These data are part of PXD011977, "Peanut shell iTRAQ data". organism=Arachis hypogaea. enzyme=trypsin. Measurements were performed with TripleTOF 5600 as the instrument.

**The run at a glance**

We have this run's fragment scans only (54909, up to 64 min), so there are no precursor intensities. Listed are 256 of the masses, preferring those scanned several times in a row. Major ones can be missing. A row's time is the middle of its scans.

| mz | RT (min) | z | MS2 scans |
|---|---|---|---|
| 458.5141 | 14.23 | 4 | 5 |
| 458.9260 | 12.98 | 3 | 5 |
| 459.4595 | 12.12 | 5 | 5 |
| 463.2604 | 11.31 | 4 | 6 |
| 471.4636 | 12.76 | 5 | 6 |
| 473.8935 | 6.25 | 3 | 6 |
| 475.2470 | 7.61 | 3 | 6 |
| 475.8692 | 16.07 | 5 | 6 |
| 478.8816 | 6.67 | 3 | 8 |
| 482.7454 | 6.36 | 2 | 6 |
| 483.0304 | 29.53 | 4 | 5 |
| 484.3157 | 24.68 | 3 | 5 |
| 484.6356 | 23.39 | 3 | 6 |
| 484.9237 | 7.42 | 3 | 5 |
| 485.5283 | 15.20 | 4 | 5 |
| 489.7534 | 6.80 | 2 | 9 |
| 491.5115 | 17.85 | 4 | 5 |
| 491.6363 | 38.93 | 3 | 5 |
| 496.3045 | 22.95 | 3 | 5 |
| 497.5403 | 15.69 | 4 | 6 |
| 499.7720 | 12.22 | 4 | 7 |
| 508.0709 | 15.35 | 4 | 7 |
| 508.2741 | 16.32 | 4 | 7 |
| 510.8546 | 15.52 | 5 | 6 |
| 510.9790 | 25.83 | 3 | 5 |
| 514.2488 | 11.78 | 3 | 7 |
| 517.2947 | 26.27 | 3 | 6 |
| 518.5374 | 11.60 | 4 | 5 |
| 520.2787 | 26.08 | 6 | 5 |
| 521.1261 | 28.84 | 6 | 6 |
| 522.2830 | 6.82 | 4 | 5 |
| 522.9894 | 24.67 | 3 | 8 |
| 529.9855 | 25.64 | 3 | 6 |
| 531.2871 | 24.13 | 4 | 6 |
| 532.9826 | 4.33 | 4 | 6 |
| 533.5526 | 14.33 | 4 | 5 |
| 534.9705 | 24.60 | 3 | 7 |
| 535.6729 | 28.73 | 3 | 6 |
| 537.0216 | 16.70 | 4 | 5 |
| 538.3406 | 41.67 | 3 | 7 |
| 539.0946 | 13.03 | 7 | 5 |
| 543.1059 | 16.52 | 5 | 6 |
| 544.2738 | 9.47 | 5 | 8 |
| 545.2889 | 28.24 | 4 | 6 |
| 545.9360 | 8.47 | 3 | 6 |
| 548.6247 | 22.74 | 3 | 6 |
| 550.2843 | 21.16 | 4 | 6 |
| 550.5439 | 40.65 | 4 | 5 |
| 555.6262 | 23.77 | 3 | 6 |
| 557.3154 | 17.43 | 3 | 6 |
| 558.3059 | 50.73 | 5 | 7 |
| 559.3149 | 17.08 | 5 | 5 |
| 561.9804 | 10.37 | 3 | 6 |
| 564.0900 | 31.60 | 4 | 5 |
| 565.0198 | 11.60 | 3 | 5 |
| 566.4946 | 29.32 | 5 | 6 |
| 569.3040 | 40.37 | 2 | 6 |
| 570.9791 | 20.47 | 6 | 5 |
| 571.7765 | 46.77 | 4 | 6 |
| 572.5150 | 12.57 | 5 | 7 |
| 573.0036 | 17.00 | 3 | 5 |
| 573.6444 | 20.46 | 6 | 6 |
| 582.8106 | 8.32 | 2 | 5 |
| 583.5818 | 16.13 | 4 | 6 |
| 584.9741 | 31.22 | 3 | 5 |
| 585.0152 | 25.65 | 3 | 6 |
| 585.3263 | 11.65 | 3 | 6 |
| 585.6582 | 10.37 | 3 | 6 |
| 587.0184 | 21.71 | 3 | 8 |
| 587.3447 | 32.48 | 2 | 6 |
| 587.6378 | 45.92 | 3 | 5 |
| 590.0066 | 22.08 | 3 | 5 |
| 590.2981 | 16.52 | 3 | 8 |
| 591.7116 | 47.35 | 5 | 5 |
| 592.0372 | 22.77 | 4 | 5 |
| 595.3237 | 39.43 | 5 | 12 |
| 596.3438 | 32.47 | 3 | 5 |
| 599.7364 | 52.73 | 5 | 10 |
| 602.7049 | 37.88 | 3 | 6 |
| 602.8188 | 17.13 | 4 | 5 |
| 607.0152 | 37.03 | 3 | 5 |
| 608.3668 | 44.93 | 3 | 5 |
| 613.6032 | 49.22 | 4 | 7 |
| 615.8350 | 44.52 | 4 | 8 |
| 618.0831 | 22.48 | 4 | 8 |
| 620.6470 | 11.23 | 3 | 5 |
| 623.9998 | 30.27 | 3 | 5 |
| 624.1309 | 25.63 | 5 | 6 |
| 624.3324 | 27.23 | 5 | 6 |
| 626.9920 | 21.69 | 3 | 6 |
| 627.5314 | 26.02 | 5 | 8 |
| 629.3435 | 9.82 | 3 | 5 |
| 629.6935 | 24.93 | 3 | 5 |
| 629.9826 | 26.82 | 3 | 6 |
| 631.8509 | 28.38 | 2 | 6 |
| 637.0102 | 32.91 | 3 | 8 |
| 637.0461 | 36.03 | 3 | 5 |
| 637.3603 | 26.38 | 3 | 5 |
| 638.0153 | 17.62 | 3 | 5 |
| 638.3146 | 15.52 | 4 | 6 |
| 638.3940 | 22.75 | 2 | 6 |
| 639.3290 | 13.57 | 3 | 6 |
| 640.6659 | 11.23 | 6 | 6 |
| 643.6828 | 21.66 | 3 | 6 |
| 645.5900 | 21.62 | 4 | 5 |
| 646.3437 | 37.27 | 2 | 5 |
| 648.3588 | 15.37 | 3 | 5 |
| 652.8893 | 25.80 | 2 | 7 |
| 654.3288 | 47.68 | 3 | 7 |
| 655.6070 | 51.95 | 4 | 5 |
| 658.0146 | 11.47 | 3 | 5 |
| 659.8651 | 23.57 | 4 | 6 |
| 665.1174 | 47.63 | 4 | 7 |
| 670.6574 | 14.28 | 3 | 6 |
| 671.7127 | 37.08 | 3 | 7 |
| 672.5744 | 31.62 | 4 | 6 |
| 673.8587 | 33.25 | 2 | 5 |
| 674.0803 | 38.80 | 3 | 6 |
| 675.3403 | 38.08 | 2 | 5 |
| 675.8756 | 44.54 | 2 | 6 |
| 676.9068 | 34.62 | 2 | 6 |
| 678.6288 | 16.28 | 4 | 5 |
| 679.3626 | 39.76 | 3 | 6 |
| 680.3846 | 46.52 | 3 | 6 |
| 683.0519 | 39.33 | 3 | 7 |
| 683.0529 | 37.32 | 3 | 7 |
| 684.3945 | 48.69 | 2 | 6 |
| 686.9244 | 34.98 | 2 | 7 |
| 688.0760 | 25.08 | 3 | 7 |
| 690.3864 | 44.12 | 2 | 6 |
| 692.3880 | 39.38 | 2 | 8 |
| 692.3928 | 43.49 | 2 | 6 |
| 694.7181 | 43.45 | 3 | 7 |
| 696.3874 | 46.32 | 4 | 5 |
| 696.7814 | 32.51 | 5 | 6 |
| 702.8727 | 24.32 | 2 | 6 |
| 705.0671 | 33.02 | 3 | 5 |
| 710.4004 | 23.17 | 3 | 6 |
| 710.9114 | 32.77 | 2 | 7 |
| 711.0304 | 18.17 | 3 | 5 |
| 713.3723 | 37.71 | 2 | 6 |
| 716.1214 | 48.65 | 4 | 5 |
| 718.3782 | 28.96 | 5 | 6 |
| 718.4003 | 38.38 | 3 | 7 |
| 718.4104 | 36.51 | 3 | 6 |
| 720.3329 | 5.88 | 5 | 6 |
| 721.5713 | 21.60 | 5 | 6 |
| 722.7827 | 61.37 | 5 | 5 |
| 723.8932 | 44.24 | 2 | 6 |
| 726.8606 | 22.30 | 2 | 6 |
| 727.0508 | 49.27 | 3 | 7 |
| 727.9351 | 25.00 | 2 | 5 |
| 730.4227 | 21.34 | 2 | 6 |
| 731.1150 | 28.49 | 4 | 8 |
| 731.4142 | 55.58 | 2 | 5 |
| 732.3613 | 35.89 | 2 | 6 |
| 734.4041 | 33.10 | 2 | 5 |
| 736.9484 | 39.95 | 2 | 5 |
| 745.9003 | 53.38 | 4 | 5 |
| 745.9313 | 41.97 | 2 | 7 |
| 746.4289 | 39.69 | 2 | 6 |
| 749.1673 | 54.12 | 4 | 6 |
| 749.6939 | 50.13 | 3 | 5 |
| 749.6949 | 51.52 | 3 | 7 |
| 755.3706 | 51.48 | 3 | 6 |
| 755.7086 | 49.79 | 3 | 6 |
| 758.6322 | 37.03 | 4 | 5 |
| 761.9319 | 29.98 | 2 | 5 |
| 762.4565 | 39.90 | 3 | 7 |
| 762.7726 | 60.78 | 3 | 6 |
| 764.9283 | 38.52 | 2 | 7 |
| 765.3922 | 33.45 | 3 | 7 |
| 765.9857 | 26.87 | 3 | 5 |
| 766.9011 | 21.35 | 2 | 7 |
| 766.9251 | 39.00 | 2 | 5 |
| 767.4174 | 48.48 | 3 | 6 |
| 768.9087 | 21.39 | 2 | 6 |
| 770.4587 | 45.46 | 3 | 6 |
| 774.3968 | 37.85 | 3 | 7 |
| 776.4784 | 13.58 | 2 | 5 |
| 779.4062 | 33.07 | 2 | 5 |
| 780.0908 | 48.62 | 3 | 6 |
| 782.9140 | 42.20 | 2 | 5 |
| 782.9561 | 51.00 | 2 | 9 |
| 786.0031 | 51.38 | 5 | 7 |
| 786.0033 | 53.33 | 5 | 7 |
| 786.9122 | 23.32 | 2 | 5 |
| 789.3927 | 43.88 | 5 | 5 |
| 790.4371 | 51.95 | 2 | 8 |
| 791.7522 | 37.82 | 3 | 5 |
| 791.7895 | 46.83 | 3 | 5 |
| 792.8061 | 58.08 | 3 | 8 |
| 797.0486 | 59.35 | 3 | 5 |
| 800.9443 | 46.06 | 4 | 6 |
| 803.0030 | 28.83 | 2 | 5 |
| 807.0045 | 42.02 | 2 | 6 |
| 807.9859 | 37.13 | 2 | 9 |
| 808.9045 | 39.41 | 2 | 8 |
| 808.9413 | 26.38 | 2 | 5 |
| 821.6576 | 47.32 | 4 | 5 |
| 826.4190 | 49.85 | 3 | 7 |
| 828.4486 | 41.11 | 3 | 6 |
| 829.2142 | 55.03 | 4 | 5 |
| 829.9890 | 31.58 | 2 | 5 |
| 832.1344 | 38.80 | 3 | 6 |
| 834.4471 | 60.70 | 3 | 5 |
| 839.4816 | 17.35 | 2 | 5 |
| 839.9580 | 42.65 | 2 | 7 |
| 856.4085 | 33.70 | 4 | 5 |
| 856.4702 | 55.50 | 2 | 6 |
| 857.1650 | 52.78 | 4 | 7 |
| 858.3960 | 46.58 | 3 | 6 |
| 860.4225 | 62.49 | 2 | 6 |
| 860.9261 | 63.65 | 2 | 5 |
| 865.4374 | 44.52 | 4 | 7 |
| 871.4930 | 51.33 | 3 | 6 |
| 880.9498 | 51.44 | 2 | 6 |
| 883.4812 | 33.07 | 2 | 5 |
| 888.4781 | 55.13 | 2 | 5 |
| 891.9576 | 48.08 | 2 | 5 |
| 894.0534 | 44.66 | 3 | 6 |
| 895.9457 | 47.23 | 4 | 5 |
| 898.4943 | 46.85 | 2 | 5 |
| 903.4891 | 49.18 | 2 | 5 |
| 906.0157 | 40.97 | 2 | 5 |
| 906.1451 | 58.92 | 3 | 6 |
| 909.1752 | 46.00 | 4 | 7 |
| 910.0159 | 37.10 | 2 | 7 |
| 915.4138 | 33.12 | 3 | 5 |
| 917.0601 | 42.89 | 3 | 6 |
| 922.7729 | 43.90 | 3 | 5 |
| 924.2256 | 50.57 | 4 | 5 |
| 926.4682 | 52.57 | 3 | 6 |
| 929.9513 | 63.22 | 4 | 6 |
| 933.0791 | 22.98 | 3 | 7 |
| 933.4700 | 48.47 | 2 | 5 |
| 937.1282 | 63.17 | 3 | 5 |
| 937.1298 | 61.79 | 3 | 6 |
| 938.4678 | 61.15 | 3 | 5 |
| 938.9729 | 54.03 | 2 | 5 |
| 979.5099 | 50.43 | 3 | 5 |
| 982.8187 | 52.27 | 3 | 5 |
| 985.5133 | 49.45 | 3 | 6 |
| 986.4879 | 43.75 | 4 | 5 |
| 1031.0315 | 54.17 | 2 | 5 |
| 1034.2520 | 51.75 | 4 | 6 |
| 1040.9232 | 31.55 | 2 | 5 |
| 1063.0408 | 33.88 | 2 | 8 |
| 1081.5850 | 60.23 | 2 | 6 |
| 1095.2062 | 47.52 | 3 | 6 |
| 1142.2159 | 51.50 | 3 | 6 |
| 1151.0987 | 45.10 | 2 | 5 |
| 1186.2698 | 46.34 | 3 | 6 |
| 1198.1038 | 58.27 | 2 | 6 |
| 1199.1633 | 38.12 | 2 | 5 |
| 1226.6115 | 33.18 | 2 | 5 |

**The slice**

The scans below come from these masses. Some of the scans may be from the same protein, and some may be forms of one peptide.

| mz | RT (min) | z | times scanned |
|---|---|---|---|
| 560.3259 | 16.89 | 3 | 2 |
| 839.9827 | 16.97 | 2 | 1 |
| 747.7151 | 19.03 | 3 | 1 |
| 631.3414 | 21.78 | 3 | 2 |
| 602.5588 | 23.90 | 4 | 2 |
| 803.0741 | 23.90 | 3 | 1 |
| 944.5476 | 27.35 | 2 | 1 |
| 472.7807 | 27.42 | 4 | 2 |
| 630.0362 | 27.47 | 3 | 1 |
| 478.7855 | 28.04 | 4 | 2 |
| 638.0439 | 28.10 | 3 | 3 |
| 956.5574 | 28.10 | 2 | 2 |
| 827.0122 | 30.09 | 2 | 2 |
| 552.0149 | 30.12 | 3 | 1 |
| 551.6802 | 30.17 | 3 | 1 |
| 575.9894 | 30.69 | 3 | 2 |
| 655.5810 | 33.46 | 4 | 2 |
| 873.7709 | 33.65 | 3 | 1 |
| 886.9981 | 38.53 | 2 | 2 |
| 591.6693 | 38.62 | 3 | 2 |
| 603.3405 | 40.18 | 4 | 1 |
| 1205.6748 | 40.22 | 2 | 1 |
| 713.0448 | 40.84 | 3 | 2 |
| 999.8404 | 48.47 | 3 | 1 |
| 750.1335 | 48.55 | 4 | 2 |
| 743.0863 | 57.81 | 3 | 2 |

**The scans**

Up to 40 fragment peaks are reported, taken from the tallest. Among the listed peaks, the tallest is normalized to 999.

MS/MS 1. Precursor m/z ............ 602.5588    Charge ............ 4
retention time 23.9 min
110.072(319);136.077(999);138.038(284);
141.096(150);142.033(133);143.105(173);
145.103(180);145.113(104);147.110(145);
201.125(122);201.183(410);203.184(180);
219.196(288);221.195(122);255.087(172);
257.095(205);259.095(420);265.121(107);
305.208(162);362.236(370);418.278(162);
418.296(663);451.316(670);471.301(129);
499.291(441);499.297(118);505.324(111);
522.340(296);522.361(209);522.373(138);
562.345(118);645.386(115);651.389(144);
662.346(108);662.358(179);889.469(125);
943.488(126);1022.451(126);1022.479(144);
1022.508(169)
Fragment matches:
451.316	y1
522.361	y2
651.389	y3
943.488	y5
418.296	b1
505.324	b2
562.345	b3
1022.508	b7
645.386	b4-H2O
889.469	b6-H2O
136.077	Imm-Y
305.208	intact tag
Leading candidate: [iTRAQ8plex]-LSGTEDDLTVEEYEAK[iTRAQ8plex]
Confidence: 0.99
Source protein: Ketose-bisphosphate aldolase class-II family protein (DS421_19g645800, A0A6B9V6H0)

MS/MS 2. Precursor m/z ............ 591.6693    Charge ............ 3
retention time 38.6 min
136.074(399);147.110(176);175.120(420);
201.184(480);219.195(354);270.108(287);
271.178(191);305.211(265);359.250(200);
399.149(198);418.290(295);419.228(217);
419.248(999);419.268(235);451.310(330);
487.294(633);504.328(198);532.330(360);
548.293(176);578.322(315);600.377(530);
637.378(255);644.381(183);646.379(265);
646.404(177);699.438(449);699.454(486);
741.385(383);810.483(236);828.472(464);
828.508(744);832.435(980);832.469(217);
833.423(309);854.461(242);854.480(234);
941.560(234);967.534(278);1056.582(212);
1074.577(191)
Fragment matches:
175.120	y1
487.294	y4
600.377	y5
699.454	y6
828.508	y7
941.560	y8
419.248	b1
532.330	b2
646.379	b3
832.435	b5
1074.577	b7
271.178	y2-NH3
810.483	y7-H2O
1056.582	b7-H2O
305.211	intact tag
Leading candidate: [iTRAQ8plex]-NLNADIEVLQAIR
Confidence: 0.99
Source protein: Dipeptide epimerase (Ahy_A03g010263, A0A445DM66)

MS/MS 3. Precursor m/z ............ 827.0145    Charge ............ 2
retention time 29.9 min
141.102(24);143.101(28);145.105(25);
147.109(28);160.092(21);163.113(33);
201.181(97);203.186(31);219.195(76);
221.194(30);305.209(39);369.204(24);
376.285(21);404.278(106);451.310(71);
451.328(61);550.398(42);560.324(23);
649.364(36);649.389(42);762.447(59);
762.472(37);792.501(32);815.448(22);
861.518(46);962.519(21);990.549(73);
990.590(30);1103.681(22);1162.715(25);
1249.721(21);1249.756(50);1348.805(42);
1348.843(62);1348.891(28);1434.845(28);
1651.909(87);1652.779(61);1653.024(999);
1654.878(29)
Fragment matches:
451.310	y1
550.398	y2
792.501	y4
1162.715	y8
1249.756	y9
404.278	b1
649.389	b4
762.472	b5
861.518	b6
990.590	b7
1103.681	b8
560.324	b3-H2O
376.285	a1
1653.024	p
305.209	intact tag
Leading candidate: [iTRAQ8plex]-VSSALVEIVK[iTRAQ8plex]
Confidence: 0.99
Source protein: Ketose-bisphosphate aldolase class-II family protein (DS421_19g645800, A0A6B9V6H0)

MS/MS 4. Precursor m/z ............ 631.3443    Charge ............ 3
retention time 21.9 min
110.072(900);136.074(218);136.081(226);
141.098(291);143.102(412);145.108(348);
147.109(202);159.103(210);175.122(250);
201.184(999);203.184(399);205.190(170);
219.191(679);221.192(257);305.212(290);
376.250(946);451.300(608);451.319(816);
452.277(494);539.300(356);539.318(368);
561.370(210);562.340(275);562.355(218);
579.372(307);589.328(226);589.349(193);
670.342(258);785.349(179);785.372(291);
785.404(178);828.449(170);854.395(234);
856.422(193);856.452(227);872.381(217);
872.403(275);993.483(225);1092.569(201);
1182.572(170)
Fragment matches:
451.319	y1
579.372	y2
376.250	b1
539.318	b2
670.342	b3
785.372	b4
872.403	b5
562.355	y2-NH3
854.395	b5-H2O
1182.572	b8-H2O
136.074	Imm-Y
305.212	intact tag
Leading candidate: [iTRAQ8plex]-AYMDSLNTLQK[iTRAQ8plex]
Confidence: 0.99
Source protein: Ketose-bisphosphate aldolase class-II family protein (DS421_19g645800, A0A6B9V6H0)

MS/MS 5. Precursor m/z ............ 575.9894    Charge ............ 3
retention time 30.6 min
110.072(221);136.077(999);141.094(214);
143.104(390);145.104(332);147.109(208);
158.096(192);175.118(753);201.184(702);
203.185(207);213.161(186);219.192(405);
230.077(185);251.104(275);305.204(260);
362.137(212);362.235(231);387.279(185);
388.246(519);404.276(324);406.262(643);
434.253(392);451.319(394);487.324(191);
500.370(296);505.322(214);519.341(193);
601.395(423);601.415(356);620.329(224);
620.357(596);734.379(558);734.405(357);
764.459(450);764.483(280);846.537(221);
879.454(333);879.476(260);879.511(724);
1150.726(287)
Fragment matches:
175.118	y1
387.279	y3
601.395	y5
764.459	y6
879.476	y7
406.262	b1
505.322	b2
620.357	b3
734.405	b4
487.324	b2-H2O
136.077	Imm-Y
Leading candidate: [iTRAQ8plex]-TVDNIDYTIVLR
Confidence: 0.99
Source protein: Ketose-bisphosphate aldolase class-II family protein (DS421_19g645800, A0A6B9V6H0)

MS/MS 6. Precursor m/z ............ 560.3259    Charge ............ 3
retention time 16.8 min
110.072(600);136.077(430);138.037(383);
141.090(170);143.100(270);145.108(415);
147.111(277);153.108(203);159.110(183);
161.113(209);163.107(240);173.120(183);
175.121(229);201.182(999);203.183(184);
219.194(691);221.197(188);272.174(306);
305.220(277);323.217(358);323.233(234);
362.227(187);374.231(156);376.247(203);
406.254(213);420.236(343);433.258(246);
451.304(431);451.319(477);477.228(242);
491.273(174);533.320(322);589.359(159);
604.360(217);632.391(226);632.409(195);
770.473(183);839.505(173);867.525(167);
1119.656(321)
Fragment matches:
451.319	y1
420.236	b1
533.320	b2
632.391	b3
491.273	b6-H2O 2+
110.072	Imm-H
Leading candidate: [iTRAQ8plex]-DLVHVMASAK[iTRAQ8plex]
Confidence: 0.75
Next best: [iTRAQ8plex]-DIVSWVHSK[iTRAQ8plex] (confidence 0.10)
The evidence is split between these peptides.
Source protein: Ketose-bisphosphate aldolase class-II family protein (DS421_19g645800, A0A6B9V6H0), if the peptide is right

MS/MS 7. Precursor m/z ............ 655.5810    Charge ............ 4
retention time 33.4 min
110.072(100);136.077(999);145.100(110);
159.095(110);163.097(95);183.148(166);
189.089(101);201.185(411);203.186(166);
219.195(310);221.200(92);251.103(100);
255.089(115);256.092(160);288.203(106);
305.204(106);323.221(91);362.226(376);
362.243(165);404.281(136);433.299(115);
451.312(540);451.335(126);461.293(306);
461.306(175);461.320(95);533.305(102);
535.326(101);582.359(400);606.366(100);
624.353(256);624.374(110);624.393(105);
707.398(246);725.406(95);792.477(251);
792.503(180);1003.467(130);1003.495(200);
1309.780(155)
Fragment matches:
451.312	y1
582.359	y2
792.503	y4
461.306	b2
624.374	b3
725.406	b4
1003.495	b6
606.366	b3-H2O
707.398	b4-H2O
433.299	a2
136.077	Imm-Y
Leading candidate: [iTRAQ8plex]-GVYTYDYGDTVGMTPLMK[iTRAQ8plex]
Confidence: 0.90
Source protein: tryptophan synthase (Ahy_B10g105933, A0A444X989)

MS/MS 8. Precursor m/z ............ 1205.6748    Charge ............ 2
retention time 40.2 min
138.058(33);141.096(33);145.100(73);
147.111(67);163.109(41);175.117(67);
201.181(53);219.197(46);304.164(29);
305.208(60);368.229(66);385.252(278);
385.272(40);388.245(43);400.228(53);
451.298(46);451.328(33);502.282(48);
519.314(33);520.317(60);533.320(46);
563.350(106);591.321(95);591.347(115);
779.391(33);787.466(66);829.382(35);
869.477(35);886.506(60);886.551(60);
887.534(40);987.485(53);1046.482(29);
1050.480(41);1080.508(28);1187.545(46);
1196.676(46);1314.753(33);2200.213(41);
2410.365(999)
Fragment matches:
175.117	y1
400.228	y4
987.485	y10
591.347	b3
787.466	b5
563.350	a3
1196.676	p-H2O 2+
2410.365	p
Leading candidate: [iTRAQ8plex]-TNAPVVPITLIGTGQIMPAGR
Confidence: 0.90
Source protein: Phospholipid/glycerol acyltransferase domain-containing protein (Ahy_A07g037205, A0A445CI39)

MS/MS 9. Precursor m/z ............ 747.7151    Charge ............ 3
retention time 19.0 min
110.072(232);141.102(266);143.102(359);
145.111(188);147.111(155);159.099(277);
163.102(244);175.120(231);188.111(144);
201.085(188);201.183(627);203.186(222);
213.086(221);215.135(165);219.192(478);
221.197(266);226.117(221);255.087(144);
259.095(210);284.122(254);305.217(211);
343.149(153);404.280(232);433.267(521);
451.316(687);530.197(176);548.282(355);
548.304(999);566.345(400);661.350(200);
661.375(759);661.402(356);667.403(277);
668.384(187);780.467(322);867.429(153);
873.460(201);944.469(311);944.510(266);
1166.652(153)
Fragment matches:
451.316	y1
566.345	y2
667.403	y3
780.467	y4
433.267	b1
548.304	b2
661.375	b3
873.460	b5
944.510	b6
284.122	int PN[Deamidated]A
Leading candidate: [iTRAQ8plex]-QDLPN[Deamidated]AMN[Deamidated]AAEITDK[iTRAQ8plex]
Confidence: 0.75
Next best: [iTRAQ8plex]-QDLPN[Deamidated]AMNAAEITDK[iTRAQ8plex] selected as M+1 (confidence 0.25)
Deamidation and a 13C precursor both add about 1 Da.
Source protein: ADP-ribosylation factor (Ahy_B09g096084, A0A444XI55)

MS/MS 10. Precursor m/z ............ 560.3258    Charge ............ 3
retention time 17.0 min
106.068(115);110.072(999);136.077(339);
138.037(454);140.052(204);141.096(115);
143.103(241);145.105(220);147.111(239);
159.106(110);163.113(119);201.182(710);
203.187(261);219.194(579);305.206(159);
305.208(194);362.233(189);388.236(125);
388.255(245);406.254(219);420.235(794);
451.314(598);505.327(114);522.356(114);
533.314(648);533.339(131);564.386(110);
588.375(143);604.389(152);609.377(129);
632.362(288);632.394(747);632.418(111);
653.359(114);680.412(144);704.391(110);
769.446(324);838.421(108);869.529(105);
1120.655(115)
Fragment matches:
451.314	y1
522.356	y2
609.377	y3
680.412	y4
420.235	b1
533.314	b2
632.394	b3
769.446	b4
505.327	a2
604.389	a3
110.072	Imm-H
305.208	intact tag
Leading candidate: [iTRAQ8plex]-DLVHVMASAK[iTRAQ8plex]
Confidence: 0.99
Source protein: Ketose-bisphosphate aldolase class-II family protein (DS421_19g645800, A0A6B9V6H0)

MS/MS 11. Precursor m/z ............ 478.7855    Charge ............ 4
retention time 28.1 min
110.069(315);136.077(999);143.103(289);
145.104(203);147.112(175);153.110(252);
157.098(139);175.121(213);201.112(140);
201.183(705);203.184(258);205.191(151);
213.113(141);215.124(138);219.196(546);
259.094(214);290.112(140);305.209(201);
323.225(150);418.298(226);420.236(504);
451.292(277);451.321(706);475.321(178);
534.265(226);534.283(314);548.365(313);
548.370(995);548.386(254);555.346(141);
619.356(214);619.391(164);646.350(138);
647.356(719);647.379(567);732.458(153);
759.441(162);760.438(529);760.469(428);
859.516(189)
Fragment matches:
451.321	y1
548.370	y2
420.236	b1
534.283	b3
647.356	b4
760.438	b5
859.516	b6
732.458	a5
136.077	Imm-Y
305.209	intact tag
Leading candidate: [iTRAQ8plex]-N[Deamidated]GGLIVVGSYVPK[iTRAQ8plex]
Confidence: 0.99
Source protein: Ketose-bisphosphate aldolase class-II family protein (DS421_19g645800, A0A6B9V6H0)

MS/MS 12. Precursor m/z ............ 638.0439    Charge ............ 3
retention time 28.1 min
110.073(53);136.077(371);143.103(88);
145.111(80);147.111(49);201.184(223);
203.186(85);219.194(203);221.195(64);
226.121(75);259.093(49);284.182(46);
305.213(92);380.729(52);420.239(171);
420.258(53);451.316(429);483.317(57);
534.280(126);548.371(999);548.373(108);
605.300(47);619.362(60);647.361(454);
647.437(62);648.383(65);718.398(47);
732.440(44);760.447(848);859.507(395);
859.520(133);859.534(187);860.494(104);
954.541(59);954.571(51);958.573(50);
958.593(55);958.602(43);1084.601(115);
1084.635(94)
The same neutral mass as scan 11, in a different charge state and at about the same time. Recurring here: scan 11's b1, b3, b4, b5, b6, y1 and y2.
Fragment matches:
451.316	y1
548.371	y2
647.437	y3
420.239	b1
534.280	b3
647.361	b4
760.447	b5
859.520	b6
958.593	b7
1084.635	b9-H2O
136.077	Imm-Y
305.213	intact tag
Leading candidate: [iTRAQ8plex]-N[Deamidated]GGLIVVGSYVPK[iTRAQ8plex]
Confidence: 0.99
Source protein: Ketose-bisphosphate aldolase class-II family protein (DS421_19g645800, A0A6B9V6H0)

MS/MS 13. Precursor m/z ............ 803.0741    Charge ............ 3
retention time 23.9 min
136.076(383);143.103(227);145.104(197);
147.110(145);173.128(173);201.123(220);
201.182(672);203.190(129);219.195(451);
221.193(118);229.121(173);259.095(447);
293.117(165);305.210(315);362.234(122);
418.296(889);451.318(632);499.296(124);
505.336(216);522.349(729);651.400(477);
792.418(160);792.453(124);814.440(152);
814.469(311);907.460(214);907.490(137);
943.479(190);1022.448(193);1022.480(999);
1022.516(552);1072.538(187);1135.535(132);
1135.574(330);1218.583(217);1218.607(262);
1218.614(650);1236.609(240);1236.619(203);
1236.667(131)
Same neutral mass as scan 1, at another charge and at about the same time. The peaks in common include scan 1's b1, b2, y1, y2 and y3.
Fragment matches:
451.318	y1
522.349	y2
651.400	y3
814.469	y4
1072.538	y6
418.296	b1
505.336	b2
792.453	b5
907.460	b6
1022.480	b7
1135.574	b8
1236.619	b9
1218.614	b9-H2O
173.128	int TV-CO
201.123	int TV
136.076	Imm-Y
305.210	intact tag
Leading candidate: [iTRAQ8plex]-LSGTEDDLTVEEYEAK[iTRAQ8plex]
Confidence: 0.99
Source protein: Ketose-bisphosphate aldolase class-II family protein (DS421_19g645800, A0A6B9V6H0)

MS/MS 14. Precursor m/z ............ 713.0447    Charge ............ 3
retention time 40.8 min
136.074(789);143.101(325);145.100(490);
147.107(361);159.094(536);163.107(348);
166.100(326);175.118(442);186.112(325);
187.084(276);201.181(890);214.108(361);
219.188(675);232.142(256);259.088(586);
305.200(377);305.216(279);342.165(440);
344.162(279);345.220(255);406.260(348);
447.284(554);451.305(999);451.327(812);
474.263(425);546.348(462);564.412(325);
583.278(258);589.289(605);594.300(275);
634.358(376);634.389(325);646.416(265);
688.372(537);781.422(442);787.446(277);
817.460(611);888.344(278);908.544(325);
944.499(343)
Fragment matches: none
Leading candidate: no reliable match

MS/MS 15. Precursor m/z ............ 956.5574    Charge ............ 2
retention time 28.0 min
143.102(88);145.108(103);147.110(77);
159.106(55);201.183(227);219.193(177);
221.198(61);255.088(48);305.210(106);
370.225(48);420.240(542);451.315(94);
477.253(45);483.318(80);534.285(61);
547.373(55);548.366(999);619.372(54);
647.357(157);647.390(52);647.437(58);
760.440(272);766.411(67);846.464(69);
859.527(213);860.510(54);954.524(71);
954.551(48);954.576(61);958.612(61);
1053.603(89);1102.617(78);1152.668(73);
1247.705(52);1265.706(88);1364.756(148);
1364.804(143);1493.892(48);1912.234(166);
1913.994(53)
Same neutral mass as scan 12, at another charge and at about the same time. The peaks in common include scan 12's b1, b3, b4, b5, b6, y1, y2 and y3.
Fragment matches:
451.315	y1
548.366	y2
647.437	y3
954.551	y6
1053.603	y7
1152.668	y8
420.240	b1
477.253	b2
534.285	b3
647.357	b4
760.440	b5
859.527	b6
1102.617	b9
1265.706	b10
1364.756	b11
1247.705	b10-H2O
619.372	a4
305.210	intact tag
Leading candidate: [iTRAQ8plex]-N[Deamidated]GGLIVVGSYVPK[iTRAQ8plex]
Confidence: 0.99
Source protein: Ketose-bisphosphate aldolase class-II family protein (DS421_19g645800, A0A6B9V6H0)

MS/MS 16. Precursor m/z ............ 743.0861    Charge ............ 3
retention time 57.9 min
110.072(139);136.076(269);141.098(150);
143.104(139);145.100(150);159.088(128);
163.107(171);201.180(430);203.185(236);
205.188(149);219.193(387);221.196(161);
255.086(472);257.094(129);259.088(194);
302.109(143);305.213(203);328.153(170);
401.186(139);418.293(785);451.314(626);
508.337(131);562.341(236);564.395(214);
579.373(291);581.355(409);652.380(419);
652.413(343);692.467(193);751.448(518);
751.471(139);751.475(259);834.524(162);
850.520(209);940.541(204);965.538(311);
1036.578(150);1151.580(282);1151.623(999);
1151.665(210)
Fragment matches:
451.314	y1
579.373	y2
692.467	y3
834.524	y5
418.293	b1
581.355	b2
652.380	b3
751.471	b4
850.520	b5
965.538	b6
1036.578	b7
1151.623	b8
562.341	y2-NH3
136.076	Imm-Y
Leading candidate: [iTRAQ8plex]-LYAVVDADIEAALQK[iTRAQ8plex]
Confidence: 0.99
Source protein: t-SNARE coiled-coil homology domain-containing protein (Ahy_A06g025882, A0A445CIZ1)

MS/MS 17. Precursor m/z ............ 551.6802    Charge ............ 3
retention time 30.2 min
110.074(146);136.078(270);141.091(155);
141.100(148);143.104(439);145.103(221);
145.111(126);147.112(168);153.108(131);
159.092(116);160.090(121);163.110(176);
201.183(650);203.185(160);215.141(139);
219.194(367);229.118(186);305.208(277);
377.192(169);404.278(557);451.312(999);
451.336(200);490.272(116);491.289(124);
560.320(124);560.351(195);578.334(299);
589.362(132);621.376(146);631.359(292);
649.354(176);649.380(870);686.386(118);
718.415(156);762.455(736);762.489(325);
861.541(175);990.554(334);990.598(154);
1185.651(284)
Same neutral mass as scan 3, at another charge and at about the same time. Recurring here: scan 3's b1, b4, b5 and y1.
Fragment matches:
451.312	y1
404.278	b1
578.334	b3
649.380	b4
762.455	b5
861.541	b6
990.554	b7
560.320	b3-H2O
631.359	b4-H2O
305.208	intact tag
Leading candidate: [iTRAQ8plex]-VSSALVEIVK[iTRAQ8plex]
Confidence: 0.99
Source protein: Ketose-bisphosphate aldolase class-II family protein (DS421_19g645800, A0A6B9V6H0)

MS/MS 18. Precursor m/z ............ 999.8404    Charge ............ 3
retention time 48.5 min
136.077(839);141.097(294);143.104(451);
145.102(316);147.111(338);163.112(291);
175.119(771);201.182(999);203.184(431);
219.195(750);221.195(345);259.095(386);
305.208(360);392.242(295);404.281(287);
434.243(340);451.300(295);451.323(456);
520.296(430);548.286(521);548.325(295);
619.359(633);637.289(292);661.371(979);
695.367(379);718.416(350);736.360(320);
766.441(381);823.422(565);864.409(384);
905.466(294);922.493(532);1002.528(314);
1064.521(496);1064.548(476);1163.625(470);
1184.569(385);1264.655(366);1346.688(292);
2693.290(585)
Fragment matches:
175.119	y1
661.371	y5
695.367	b3
823.422	b4
922.493	b5
905.466	b5-NH3
Leading candidate: [iTRAQ8plex]-ENFQVFDFELSK[iTRAQ8plex]EDMELIR
Confidence: 0.90
Source protein: NADP-dependent oxidoreductase domain-containing protein (Ahy_A03g016357, A0A445E313)

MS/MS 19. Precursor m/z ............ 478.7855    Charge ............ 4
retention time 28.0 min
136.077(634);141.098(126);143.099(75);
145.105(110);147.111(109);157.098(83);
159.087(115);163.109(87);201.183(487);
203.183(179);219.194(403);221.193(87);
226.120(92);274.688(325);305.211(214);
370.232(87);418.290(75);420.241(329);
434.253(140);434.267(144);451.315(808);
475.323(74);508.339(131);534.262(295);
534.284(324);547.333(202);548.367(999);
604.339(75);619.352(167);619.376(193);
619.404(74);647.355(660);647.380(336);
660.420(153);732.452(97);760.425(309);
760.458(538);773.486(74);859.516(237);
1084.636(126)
The same precursor as scan 11 and at about the same time. Shared peaks include scan 11's b1, b3, b4, b6, y1 and y2.
Fragment matches:
451.315	y1
548.367	y2
274.688	y2 2+
420.241	b1
534.284	b3
647.355	b4
760.458	b5
859.516	b6
1084.636	b9-H2O
732.452	a5
136.077	Imm-Y
305.211	intact tag
Leading candidate: [iTRAQ8plex]-N[Deamidated]GGLIVVGSYVPK[iTRAQ8plex]
Confidence: 0.99
Source protein: Ketose-bisphosphate aldolase class-II family protein (DS421_19g645800, A0A6B9V6H0)

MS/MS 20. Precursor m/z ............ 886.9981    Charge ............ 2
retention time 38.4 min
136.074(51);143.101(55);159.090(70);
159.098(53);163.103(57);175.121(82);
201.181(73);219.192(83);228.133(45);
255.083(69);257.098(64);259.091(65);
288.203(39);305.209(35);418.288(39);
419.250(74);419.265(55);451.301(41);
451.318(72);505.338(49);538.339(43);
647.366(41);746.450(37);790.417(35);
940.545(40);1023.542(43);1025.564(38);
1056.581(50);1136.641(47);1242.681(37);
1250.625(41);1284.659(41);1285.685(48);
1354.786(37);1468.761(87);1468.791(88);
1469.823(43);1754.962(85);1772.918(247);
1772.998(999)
Fragment matches:
175.121	y1
288.203	y2
1354.786	y12
419.250	b1
1056.581	b7-H2O
1468.791	b11-NH3
Leading candidate: [iTRAQ8plex]-NLNADIEVLQAIR
Confidence: 0.90
Source protein: Dipeptide epimerase (Ahy_A03g010263, A0A445DM66)

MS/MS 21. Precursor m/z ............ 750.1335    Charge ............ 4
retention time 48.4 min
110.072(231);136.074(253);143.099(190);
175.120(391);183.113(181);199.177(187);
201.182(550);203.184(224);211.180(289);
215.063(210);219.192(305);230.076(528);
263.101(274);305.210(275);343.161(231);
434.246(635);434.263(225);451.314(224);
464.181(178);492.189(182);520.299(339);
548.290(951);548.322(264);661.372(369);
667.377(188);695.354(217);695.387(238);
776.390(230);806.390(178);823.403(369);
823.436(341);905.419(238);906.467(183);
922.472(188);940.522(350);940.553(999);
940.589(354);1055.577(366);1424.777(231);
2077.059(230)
Same neutral mass as scan 18, in a different charge state and at about the same time. The peaks in common include scan 18's b3, b4, y1 and y5.
Fragment matches:
175.120	y1
661.372	y5
776.390	y6
1424.777	y9
434.263	b1
548.290	b2
695.354	b3
823.436	b4
806.390	b4-NH3
520.299	a2
667.377	a3
Leading candidate: [iTRAQ8plex]-ENFQVFDFELSK[iTRAQ8plex]EDMELIR
Confidence: 0.90
Source protein: NADP-dependent oxidoreductase domain-containing protein (Ahy_A03g016357, A0A445E313)

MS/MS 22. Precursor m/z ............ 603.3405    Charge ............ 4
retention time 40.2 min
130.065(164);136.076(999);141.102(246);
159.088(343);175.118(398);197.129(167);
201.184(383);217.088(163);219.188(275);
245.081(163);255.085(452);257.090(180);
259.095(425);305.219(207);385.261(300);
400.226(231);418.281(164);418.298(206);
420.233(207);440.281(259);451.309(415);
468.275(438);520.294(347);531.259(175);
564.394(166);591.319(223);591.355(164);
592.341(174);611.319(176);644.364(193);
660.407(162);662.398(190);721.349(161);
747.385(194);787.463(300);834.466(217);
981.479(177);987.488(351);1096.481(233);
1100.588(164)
Same neutral mass as scan 8, in a different charge state and at about the same time. The peaks in common include scan 8's b5, y1, y4 and y10.
Fragment matches:
175.118	y1
400.226	y4
644.364	y6
987.488	y10
1100.588	y11
520.294	b2
787.463	b5
Leading candidate: [iTRAQ8plex]-TNAPVVPITLIGTGQIMPAGR
Confidence: 0.90
Source protein: Phospholipid/glycerol acyltransferase domain-containing protein (Ahy_A07g037205, A0A445CI39)

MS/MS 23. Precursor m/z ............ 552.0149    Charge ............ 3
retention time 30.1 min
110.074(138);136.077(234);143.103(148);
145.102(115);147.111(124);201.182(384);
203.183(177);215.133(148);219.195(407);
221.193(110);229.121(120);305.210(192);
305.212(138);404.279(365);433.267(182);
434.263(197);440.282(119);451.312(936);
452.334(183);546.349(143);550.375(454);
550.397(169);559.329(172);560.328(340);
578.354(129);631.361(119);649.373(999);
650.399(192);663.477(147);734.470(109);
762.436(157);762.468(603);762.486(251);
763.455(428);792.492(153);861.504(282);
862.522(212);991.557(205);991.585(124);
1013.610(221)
Fragment matches:
451.312	y1
550.397	y2
663.477	y3
404.279	b1
578.354	b3
649.373	b4
762.468	b5
560.328	b3-H2O
631.361	b4-H2O
734.470	a5
305.212	intact tag
Leading candidate: [iTRAQ8plex]-VSSALVEIVK[iTRAQ8plex] selected as M+1
Confidence: 0.99
Source protein: Ketose-bisphosphate aldolase class-II family protein (DS421_19g645800, A0A6B9V6H0)

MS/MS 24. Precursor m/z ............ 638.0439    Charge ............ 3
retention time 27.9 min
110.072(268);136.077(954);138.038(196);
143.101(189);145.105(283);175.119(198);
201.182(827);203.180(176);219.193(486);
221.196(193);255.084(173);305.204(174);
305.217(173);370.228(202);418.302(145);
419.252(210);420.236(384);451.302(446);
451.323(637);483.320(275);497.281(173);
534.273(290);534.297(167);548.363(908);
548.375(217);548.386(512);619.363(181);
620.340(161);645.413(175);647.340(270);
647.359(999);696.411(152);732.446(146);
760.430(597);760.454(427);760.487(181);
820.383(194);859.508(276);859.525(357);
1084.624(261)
The same precursor as scan 12 and at about the same time. Shared peaks include that scan's b1, b3, b4, b5, b6, y1 and y2.
Fragment matches:
451.323	y1
548.375	y2
420.236	b1
534.273	b3
647.359	b4
760.454	b5
859.525	b6
1084.624	b9-H2O
136.077	Imm-Y
Leading candidate: [iTRAQ8plex]-N[Deamidated]GGLIVVGSYVPK[iTRAQ8plex]
Confidence: 0.98
Source protein: Ketose-bisphosphate aldolase class-II family protein (DS421_19g645800, A0A6B9V6H0)

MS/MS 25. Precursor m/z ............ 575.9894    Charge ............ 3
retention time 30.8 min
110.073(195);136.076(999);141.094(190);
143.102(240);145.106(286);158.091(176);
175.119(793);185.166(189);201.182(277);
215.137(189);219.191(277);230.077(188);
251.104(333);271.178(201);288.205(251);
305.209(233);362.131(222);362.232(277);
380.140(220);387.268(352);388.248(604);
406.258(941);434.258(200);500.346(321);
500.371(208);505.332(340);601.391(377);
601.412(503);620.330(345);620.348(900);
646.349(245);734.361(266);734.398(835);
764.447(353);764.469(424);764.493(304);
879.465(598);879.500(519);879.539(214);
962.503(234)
Same precursor as scan 5 and at about the same time. Recurring here: that scan's b1, b2, b3, b4, y1 and y6.
Fragment matches:
175.119	y1
288.205	y2
387.268	y3
500.346	y4
601.412	y5
764.469	y6
879.500	y7
406.258	b1
505.332	b2
620.348	b3
734.398	b4
962.503	b6
158.091	y1-NH3
271.178	y2-NH3
215.137	int TI
230.077	int DN
136.076	Imm-Y
Leading candidate: [iTRAQ8plex]-TVDNIDYTIVLR
Confidence: 0.99
Source protein: Ketose-bisphosphate aldolase class-II family protein (DS421_19g645800, A0A6B9V6H0)

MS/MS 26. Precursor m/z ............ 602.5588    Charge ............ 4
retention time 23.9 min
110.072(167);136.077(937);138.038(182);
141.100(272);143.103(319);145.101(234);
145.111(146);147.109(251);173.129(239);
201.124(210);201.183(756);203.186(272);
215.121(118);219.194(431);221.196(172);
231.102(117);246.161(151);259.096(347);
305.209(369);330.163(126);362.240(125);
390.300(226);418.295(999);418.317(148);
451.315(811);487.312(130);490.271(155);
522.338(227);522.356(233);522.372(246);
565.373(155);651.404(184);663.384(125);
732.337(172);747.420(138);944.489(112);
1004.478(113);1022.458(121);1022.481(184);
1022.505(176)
Same precursor as scan 1 and at about the same time. The peaks in common include that scan's b1, b7, y1, y2 and y3.
Fragment matches:
451.315	y1
522.356	y2
651.404	y3
418.295	b1
1022.505	b7
487.312	b2-H2O
1004.478	b7-H2O
390.300	a1
136.077	Imm-Y
Leading candidate: [iTRAQ8plex]-LSGTEDDLTVEEYEAK[iTRAQ8plex]
Confidence: 0.90
Source protein: Ketose-bisphosphate aldolase class-II family protein (DS421_19g645800, A0A6B9V6H0)

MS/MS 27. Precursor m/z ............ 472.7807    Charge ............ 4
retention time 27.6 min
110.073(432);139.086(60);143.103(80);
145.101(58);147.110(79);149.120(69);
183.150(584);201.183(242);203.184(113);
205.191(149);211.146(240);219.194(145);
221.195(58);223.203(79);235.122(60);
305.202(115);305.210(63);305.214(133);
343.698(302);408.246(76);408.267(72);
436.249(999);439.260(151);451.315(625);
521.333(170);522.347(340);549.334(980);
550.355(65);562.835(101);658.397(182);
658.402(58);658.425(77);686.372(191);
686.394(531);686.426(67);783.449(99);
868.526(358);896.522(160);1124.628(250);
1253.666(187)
Fragment matches:
451.315	y1
522.347	y2
436.249	b1
549.334	b2
686.394	b3
343.698	b3 2+
783.449	b4
896.522	b5
1124.628	b7
562.835	b7 2+
1253.666	b8
408.246	a1
521.333	a2
658.402	a3
868.526	a5
110.073	Imm-H
305.210	intact tag
Leading candidate: [iTRAQ8plex]-MIHPIIDELAK[iTRAQ8plex]
Confidence: 0.99
Source protein: Thioredoxin domain-containing protein (Ahy_B08g092660, A0A444Y4E5)

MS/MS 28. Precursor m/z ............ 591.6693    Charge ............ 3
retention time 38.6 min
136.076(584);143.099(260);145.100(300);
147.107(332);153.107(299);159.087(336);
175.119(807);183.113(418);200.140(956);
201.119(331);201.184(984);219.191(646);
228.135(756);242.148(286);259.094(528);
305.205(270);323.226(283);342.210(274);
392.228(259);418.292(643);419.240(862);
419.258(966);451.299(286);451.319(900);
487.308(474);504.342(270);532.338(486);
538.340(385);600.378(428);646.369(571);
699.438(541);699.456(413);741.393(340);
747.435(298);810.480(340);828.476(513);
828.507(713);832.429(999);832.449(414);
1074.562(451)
The same precursor as scan 2 and at about the same time. Recurring here: scan 2's b1, b2, b5, b7, y1, y5, y6 and y7.
Fragment matches:
175.119	y1
487.308	y4
600.378	y5
699.456	y6
828.507	y7
419.258	b1
532.338	b2
832.449	b5
1074.562	b7
342.210	y3-NH3
810.480	y7-H2O
504.342	a2
Leading candidate: [iTRAQ8plex]-NLNADIEVLQAIR
Confidence: 0.99
Source protein: Dipeptide epimerase (Ahy_A03g010263, A0A445DM66)

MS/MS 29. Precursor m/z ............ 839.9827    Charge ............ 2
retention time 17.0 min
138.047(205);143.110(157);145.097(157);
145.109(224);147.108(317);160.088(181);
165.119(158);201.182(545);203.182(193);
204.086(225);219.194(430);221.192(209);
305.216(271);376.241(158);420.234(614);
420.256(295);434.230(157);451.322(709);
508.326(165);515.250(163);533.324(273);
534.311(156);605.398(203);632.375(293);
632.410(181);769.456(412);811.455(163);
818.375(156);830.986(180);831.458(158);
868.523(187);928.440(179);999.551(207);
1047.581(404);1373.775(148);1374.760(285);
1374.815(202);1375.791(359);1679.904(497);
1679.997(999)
Same neutral mass as scan 10, in a different charge state and at about the same time. The peaks in common include scan 10's b1, b2, b4 and y1.
Fragment matches:
451.322	y1
811.455	y5
1047.581	y7
420.234	b1
533.324	b2
769.456	b4
868.523	b5
999.551	b6
830.986	p-H2O 2+
Leading candidate: [iTRAQ8plex]-DLVHVMASAK[iTRAQ8plex]
Confidence: 0.99
Source protein: Ketose-bisphosphate aldolase class-II family protein (DS421_19g645800, A0A6B9V6H0)

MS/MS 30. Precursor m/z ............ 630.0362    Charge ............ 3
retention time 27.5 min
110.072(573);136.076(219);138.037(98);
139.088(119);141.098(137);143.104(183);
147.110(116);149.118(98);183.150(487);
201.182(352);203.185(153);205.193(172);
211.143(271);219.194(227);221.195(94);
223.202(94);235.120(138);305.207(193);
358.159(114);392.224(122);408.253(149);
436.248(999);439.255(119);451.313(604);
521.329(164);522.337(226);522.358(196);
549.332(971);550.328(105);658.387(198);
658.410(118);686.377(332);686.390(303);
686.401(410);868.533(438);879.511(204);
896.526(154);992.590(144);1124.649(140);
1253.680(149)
Same neutral mass as scan 27, at another charge and at about the same time. Shared peaks include scan 27's b1, b2, b3, b5, b7, b8, y1 and y2.
Fragment matches:
451.313	y1
522.358	y2
879.511	y5
992.590	y6
436.248	b1
549.332	b2
686.401	b3
392.224	b4 2+
896.526	b5
1124.649	b7
1253.680	b8
408.253	a1
658.410	a3
868.533	a5
183.150	int PI-CO
211.143	int PI
235.120	int HP
358.159	int IDE
439.255	int PIID
110.072	Imm-H
Leading candidate: [iTRAQ8plex]-MIHPIIDELAK[iTRAQ8plex]
Confidence: 0.99
Source protein: Thioredoxin domain-containing protein (Ahy_B08g092660, A0A444Y4E5)

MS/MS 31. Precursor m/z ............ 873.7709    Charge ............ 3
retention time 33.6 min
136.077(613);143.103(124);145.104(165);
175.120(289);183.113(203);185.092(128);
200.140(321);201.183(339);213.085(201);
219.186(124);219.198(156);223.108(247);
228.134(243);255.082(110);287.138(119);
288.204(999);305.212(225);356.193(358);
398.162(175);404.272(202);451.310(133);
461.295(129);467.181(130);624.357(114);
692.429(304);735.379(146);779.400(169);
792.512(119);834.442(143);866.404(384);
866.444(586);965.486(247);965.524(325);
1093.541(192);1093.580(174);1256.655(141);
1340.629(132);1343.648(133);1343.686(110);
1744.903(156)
Fragment matches:
451.310	y1
866.444	y13 2+
461.295	b2
624.357	b3
136.077	Imm-Y
305.212	intact tag
Leading candidate: [iTRAQ8plex]-GVYTYDYGDTVGMTPLMK[iTRAQ8plex]
Confidence: 0.55
Next best: [iTRAQ8plex]-EAGK[iTRAQ8plex]PGM[Oxidation]SDDEVRDFVSR (confidence 0.15)
The evidence is split between these peptides.
Source protein: tryptophan synthase (Ahy_B10g105933, A0A444X989), if the peptide is right

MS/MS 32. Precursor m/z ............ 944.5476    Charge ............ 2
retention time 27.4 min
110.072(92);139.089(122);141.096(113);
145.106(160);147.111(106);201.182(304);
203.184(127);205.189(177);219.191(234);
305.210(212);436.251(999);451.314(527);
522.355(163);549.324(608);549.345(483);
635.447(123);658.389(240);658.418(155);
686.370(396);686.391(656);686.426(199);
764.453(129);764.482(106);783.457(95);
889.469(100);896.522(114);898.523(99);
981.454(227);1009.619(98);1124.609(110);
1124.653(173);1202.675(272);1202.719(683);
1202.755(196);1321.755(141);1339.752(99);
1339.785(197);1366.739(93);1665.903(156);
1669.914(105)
Same neutral mass as scan 30, in a different charge state and at about the same time. Recurring here: that scan's b1, b2, b3, b5, b7, y1 and y2.
Fragment matches:
451.314	y1
522.355	y2
635.447	y3
764.482	y4
1202.719	y8
1339.785	y9
436.251	b1
549.345	b2
686.391	b3
783.457	b4
896.522	b5
1009.619	b6
1124.653	b7
1321.755	y9-H2O
658.389	a3
110.072	Imm-H
305.210	intact tag
Leading candidate: [iTRAQ8plex]-MIHPIIDELAK[iTRAQ8plex]
Confidence: 0.99
Source protein: Thioredoxin domain-containing protein (Ahy_B08g092660, A0A444Y4E5)

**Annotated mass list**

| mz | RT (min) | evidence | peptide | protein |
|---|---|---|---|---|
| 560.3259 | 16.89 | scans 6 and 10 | [iTRAQ8plex]-DLVHVMASAK[iTRAQ8plex] | Ketose-bisphosphate aldolase class-II family protein (A0A6B9V6H0) |
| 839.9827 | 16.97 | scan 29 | [iTRAQ8plex]-DLVHVMASAK[iTRAQ8plex] | Ketose-bisphosphate aldolase class-II family protein (A0A6B9V6H0) |
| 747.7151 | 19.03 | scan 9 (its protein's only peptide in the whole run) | [iTRAQ8plex]-QDLPN[Deamidated]AMN[Deamidated]AAEITDK[iTRAQ8plex] (uncertain) | ADP-ribosylation factor (A0A444XI55) (rests on one peptide) |
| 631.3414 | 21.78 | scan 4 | [iTRAQ8plex]-AYMDSLNTLQK[iTRAQ8plex] | Ketose-bisphosphate aldolase class-II family protein (A0A6B9V6H0) |
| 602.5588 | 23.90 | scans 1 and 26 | [iTRAQ8plex]-LSGTEDDLTVEEYEAK[iTRAQ8plex] | Ketose-bisphosphate aldolase class-II family protein (A0A6B9V6H0) |
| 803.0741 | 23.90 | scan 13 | [iTRAQ8plex]-LSGTEDDLTVEEYEAK[iTRAQ8plex] | Ketose-bisphosphate aldolase class-II family protein (A0A6B9V6H0) |
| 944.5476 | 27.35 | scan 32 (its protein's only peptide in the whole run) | [iTRAQ8plex]-MIHPIIDELAK[iTRAQ8plex] | Thioredoxin domain-containing protein (A0A444Y4E5) (rests on one peptide) |
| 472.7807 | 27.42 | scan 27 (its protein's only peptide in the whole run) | [iTRAQ8plex]-MIHPIIDELAK[iTRAQ8plex] | Thioredoxin domain-containing protein (A0A444Y4E5) (rests on one peptide) |
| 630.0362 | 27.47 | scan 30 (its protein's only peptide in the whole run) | [iTRAQ8plex]-MIHPIIDELAK[iTRAQ8plex] | Thioredoxin domain-containing protein (A0A444Y4E5) (rests on one peptide) |
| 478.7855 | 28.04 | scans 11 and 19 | [iTRAQ8plex]-N[Deamidated]GGLIVVGSYVPK[iTRAQ8plex] | Ketose-bisphosphate aldolase class-II family protein (A0A6B9V6H0) |
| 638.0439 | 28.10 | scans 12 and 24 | [iTRAQ8plex]-N[Deamidated]GGLIVVGSYVPK[iTRAQ8plex] | Ketose-bisphosphate aldolase class-II family protein (A0A6B9V6H0) |
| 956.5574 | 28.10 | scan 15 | [iTRAQ8plex]-N[Deamidated]GGLIVVGSYVPK[iTRAQ8plex] | Ketose-bisphosphate aldolase class-II family protein (A0A6B9V6H0) |
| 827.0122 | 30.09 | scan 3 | [iTRAQ8plex]-VSSALVEIVK[iTRAQ8plex] | Ketose-bisphosphate aldolase class-II family protein (A0A6B9V6H0) |
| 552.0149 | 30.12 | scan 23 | [iTRAQ8plex]-VSSALVEIVK[iTRAQ8plex] selected as M+1 | Ketose-bisphosphate aldolase class-II family protein (A0A6B9V6H0) |
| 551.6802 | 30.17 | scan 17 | [iTRAQ8plex]-VSSALVEIVK[iTRAQ8plex] | Ketose-bisphosphate aldolase class-II family protein (A0A6B9V6H0) |
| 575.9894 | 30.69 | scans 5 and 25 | [iTRAQ8plex]-TVDNIDYTIVLR | Ketose-bisphosphate aldolase class-II family protein (A0A6B9V6H0) |
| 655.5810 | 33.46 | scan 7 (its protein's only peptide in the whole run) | [iTRAQ8plex]-GVYTYDYGDTVGMTPLMK[iTRAQ8plex] | tryptophan synthase (A0A444X989) (rests on one peptide) |
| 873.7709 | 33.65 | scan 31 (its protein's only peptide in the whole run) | [iTRAQ8plex]-GVYTYDYGDTVGMTPLMK[iTRAQ8plex] (uncertain) | tryptophan synthase (A0A444X989), if the peptide is right (rests on one peptide) |
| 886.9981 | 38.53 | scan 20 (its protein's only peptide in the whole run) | [iTRAQ8plex]-NLNADIEVLQAIR | Dipeptide epimerase (A0A445DM66) (rests on one peptide) |
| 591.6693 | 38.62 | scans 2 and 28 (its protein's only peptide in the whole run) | [iTRAQ8plex]-NLNADIEVLQAIR | Dipeptide epimerase (A0A445DM66) (rests on one peptide) |
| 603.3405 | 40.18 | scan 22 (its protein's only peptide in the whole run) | [iTRAQ8plex]-TNAPVVPITLIGTGQIMPAGR | Phospholipid/glycerol acyltransferase domain-containing protein (A0A445CI39) (rests on one peptide) |
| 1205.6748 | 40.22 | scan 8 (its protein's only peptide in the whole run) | [iTRAQ8plex]-TNAPVVPITLIGTGQIMPAGR | Phospholipid/glycerol acyltransferase domain-containing protein (A0A445CI39) (rests on one peptide) |
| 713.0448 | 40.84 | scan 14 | no label | - |
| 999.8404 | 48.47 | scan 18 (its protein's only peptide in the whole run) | [iTRAQ8plex]-ENFQVFDFELSK[iTRAQ8plex]EDMELIR | NADP-dependent oxidoreductase domain-containing protein (A0A445E313) (rests on one peptide) |
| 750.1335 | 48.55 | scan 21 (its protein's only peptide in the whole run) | [iTRAQ8plex]-ENFQVFDFELSK[iTRAQ8plex]EDMELIR | NADP-dependent oxidoreductase domain-containing protein (A0A445E313) (rests on one peptide) |
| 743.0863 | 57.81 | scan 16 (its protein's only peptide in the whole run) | [iTRAQ8plex]-LYAVVDADIEAALQK[iTRAQ8plex] | t-SNARE coiled-coil homology domain-containing protein (A0A445CIZ1) (rests on one peptide) |

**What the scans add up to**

- Scans 1, 3, 4, 5, 10, 11, 12, 13, 15, 17, 19, 23, 24, 25, 26 and 29: 6 peptides of Ketose-bisphosphate aldolase class-II family protein (DS421_19g645800, A0A6B9V6H0). These scans cover residues 727-738, 917-929, 1008-1017, 1233-1248 and 1337-1357 of its 1377 residues. Scan 6 may belong here too.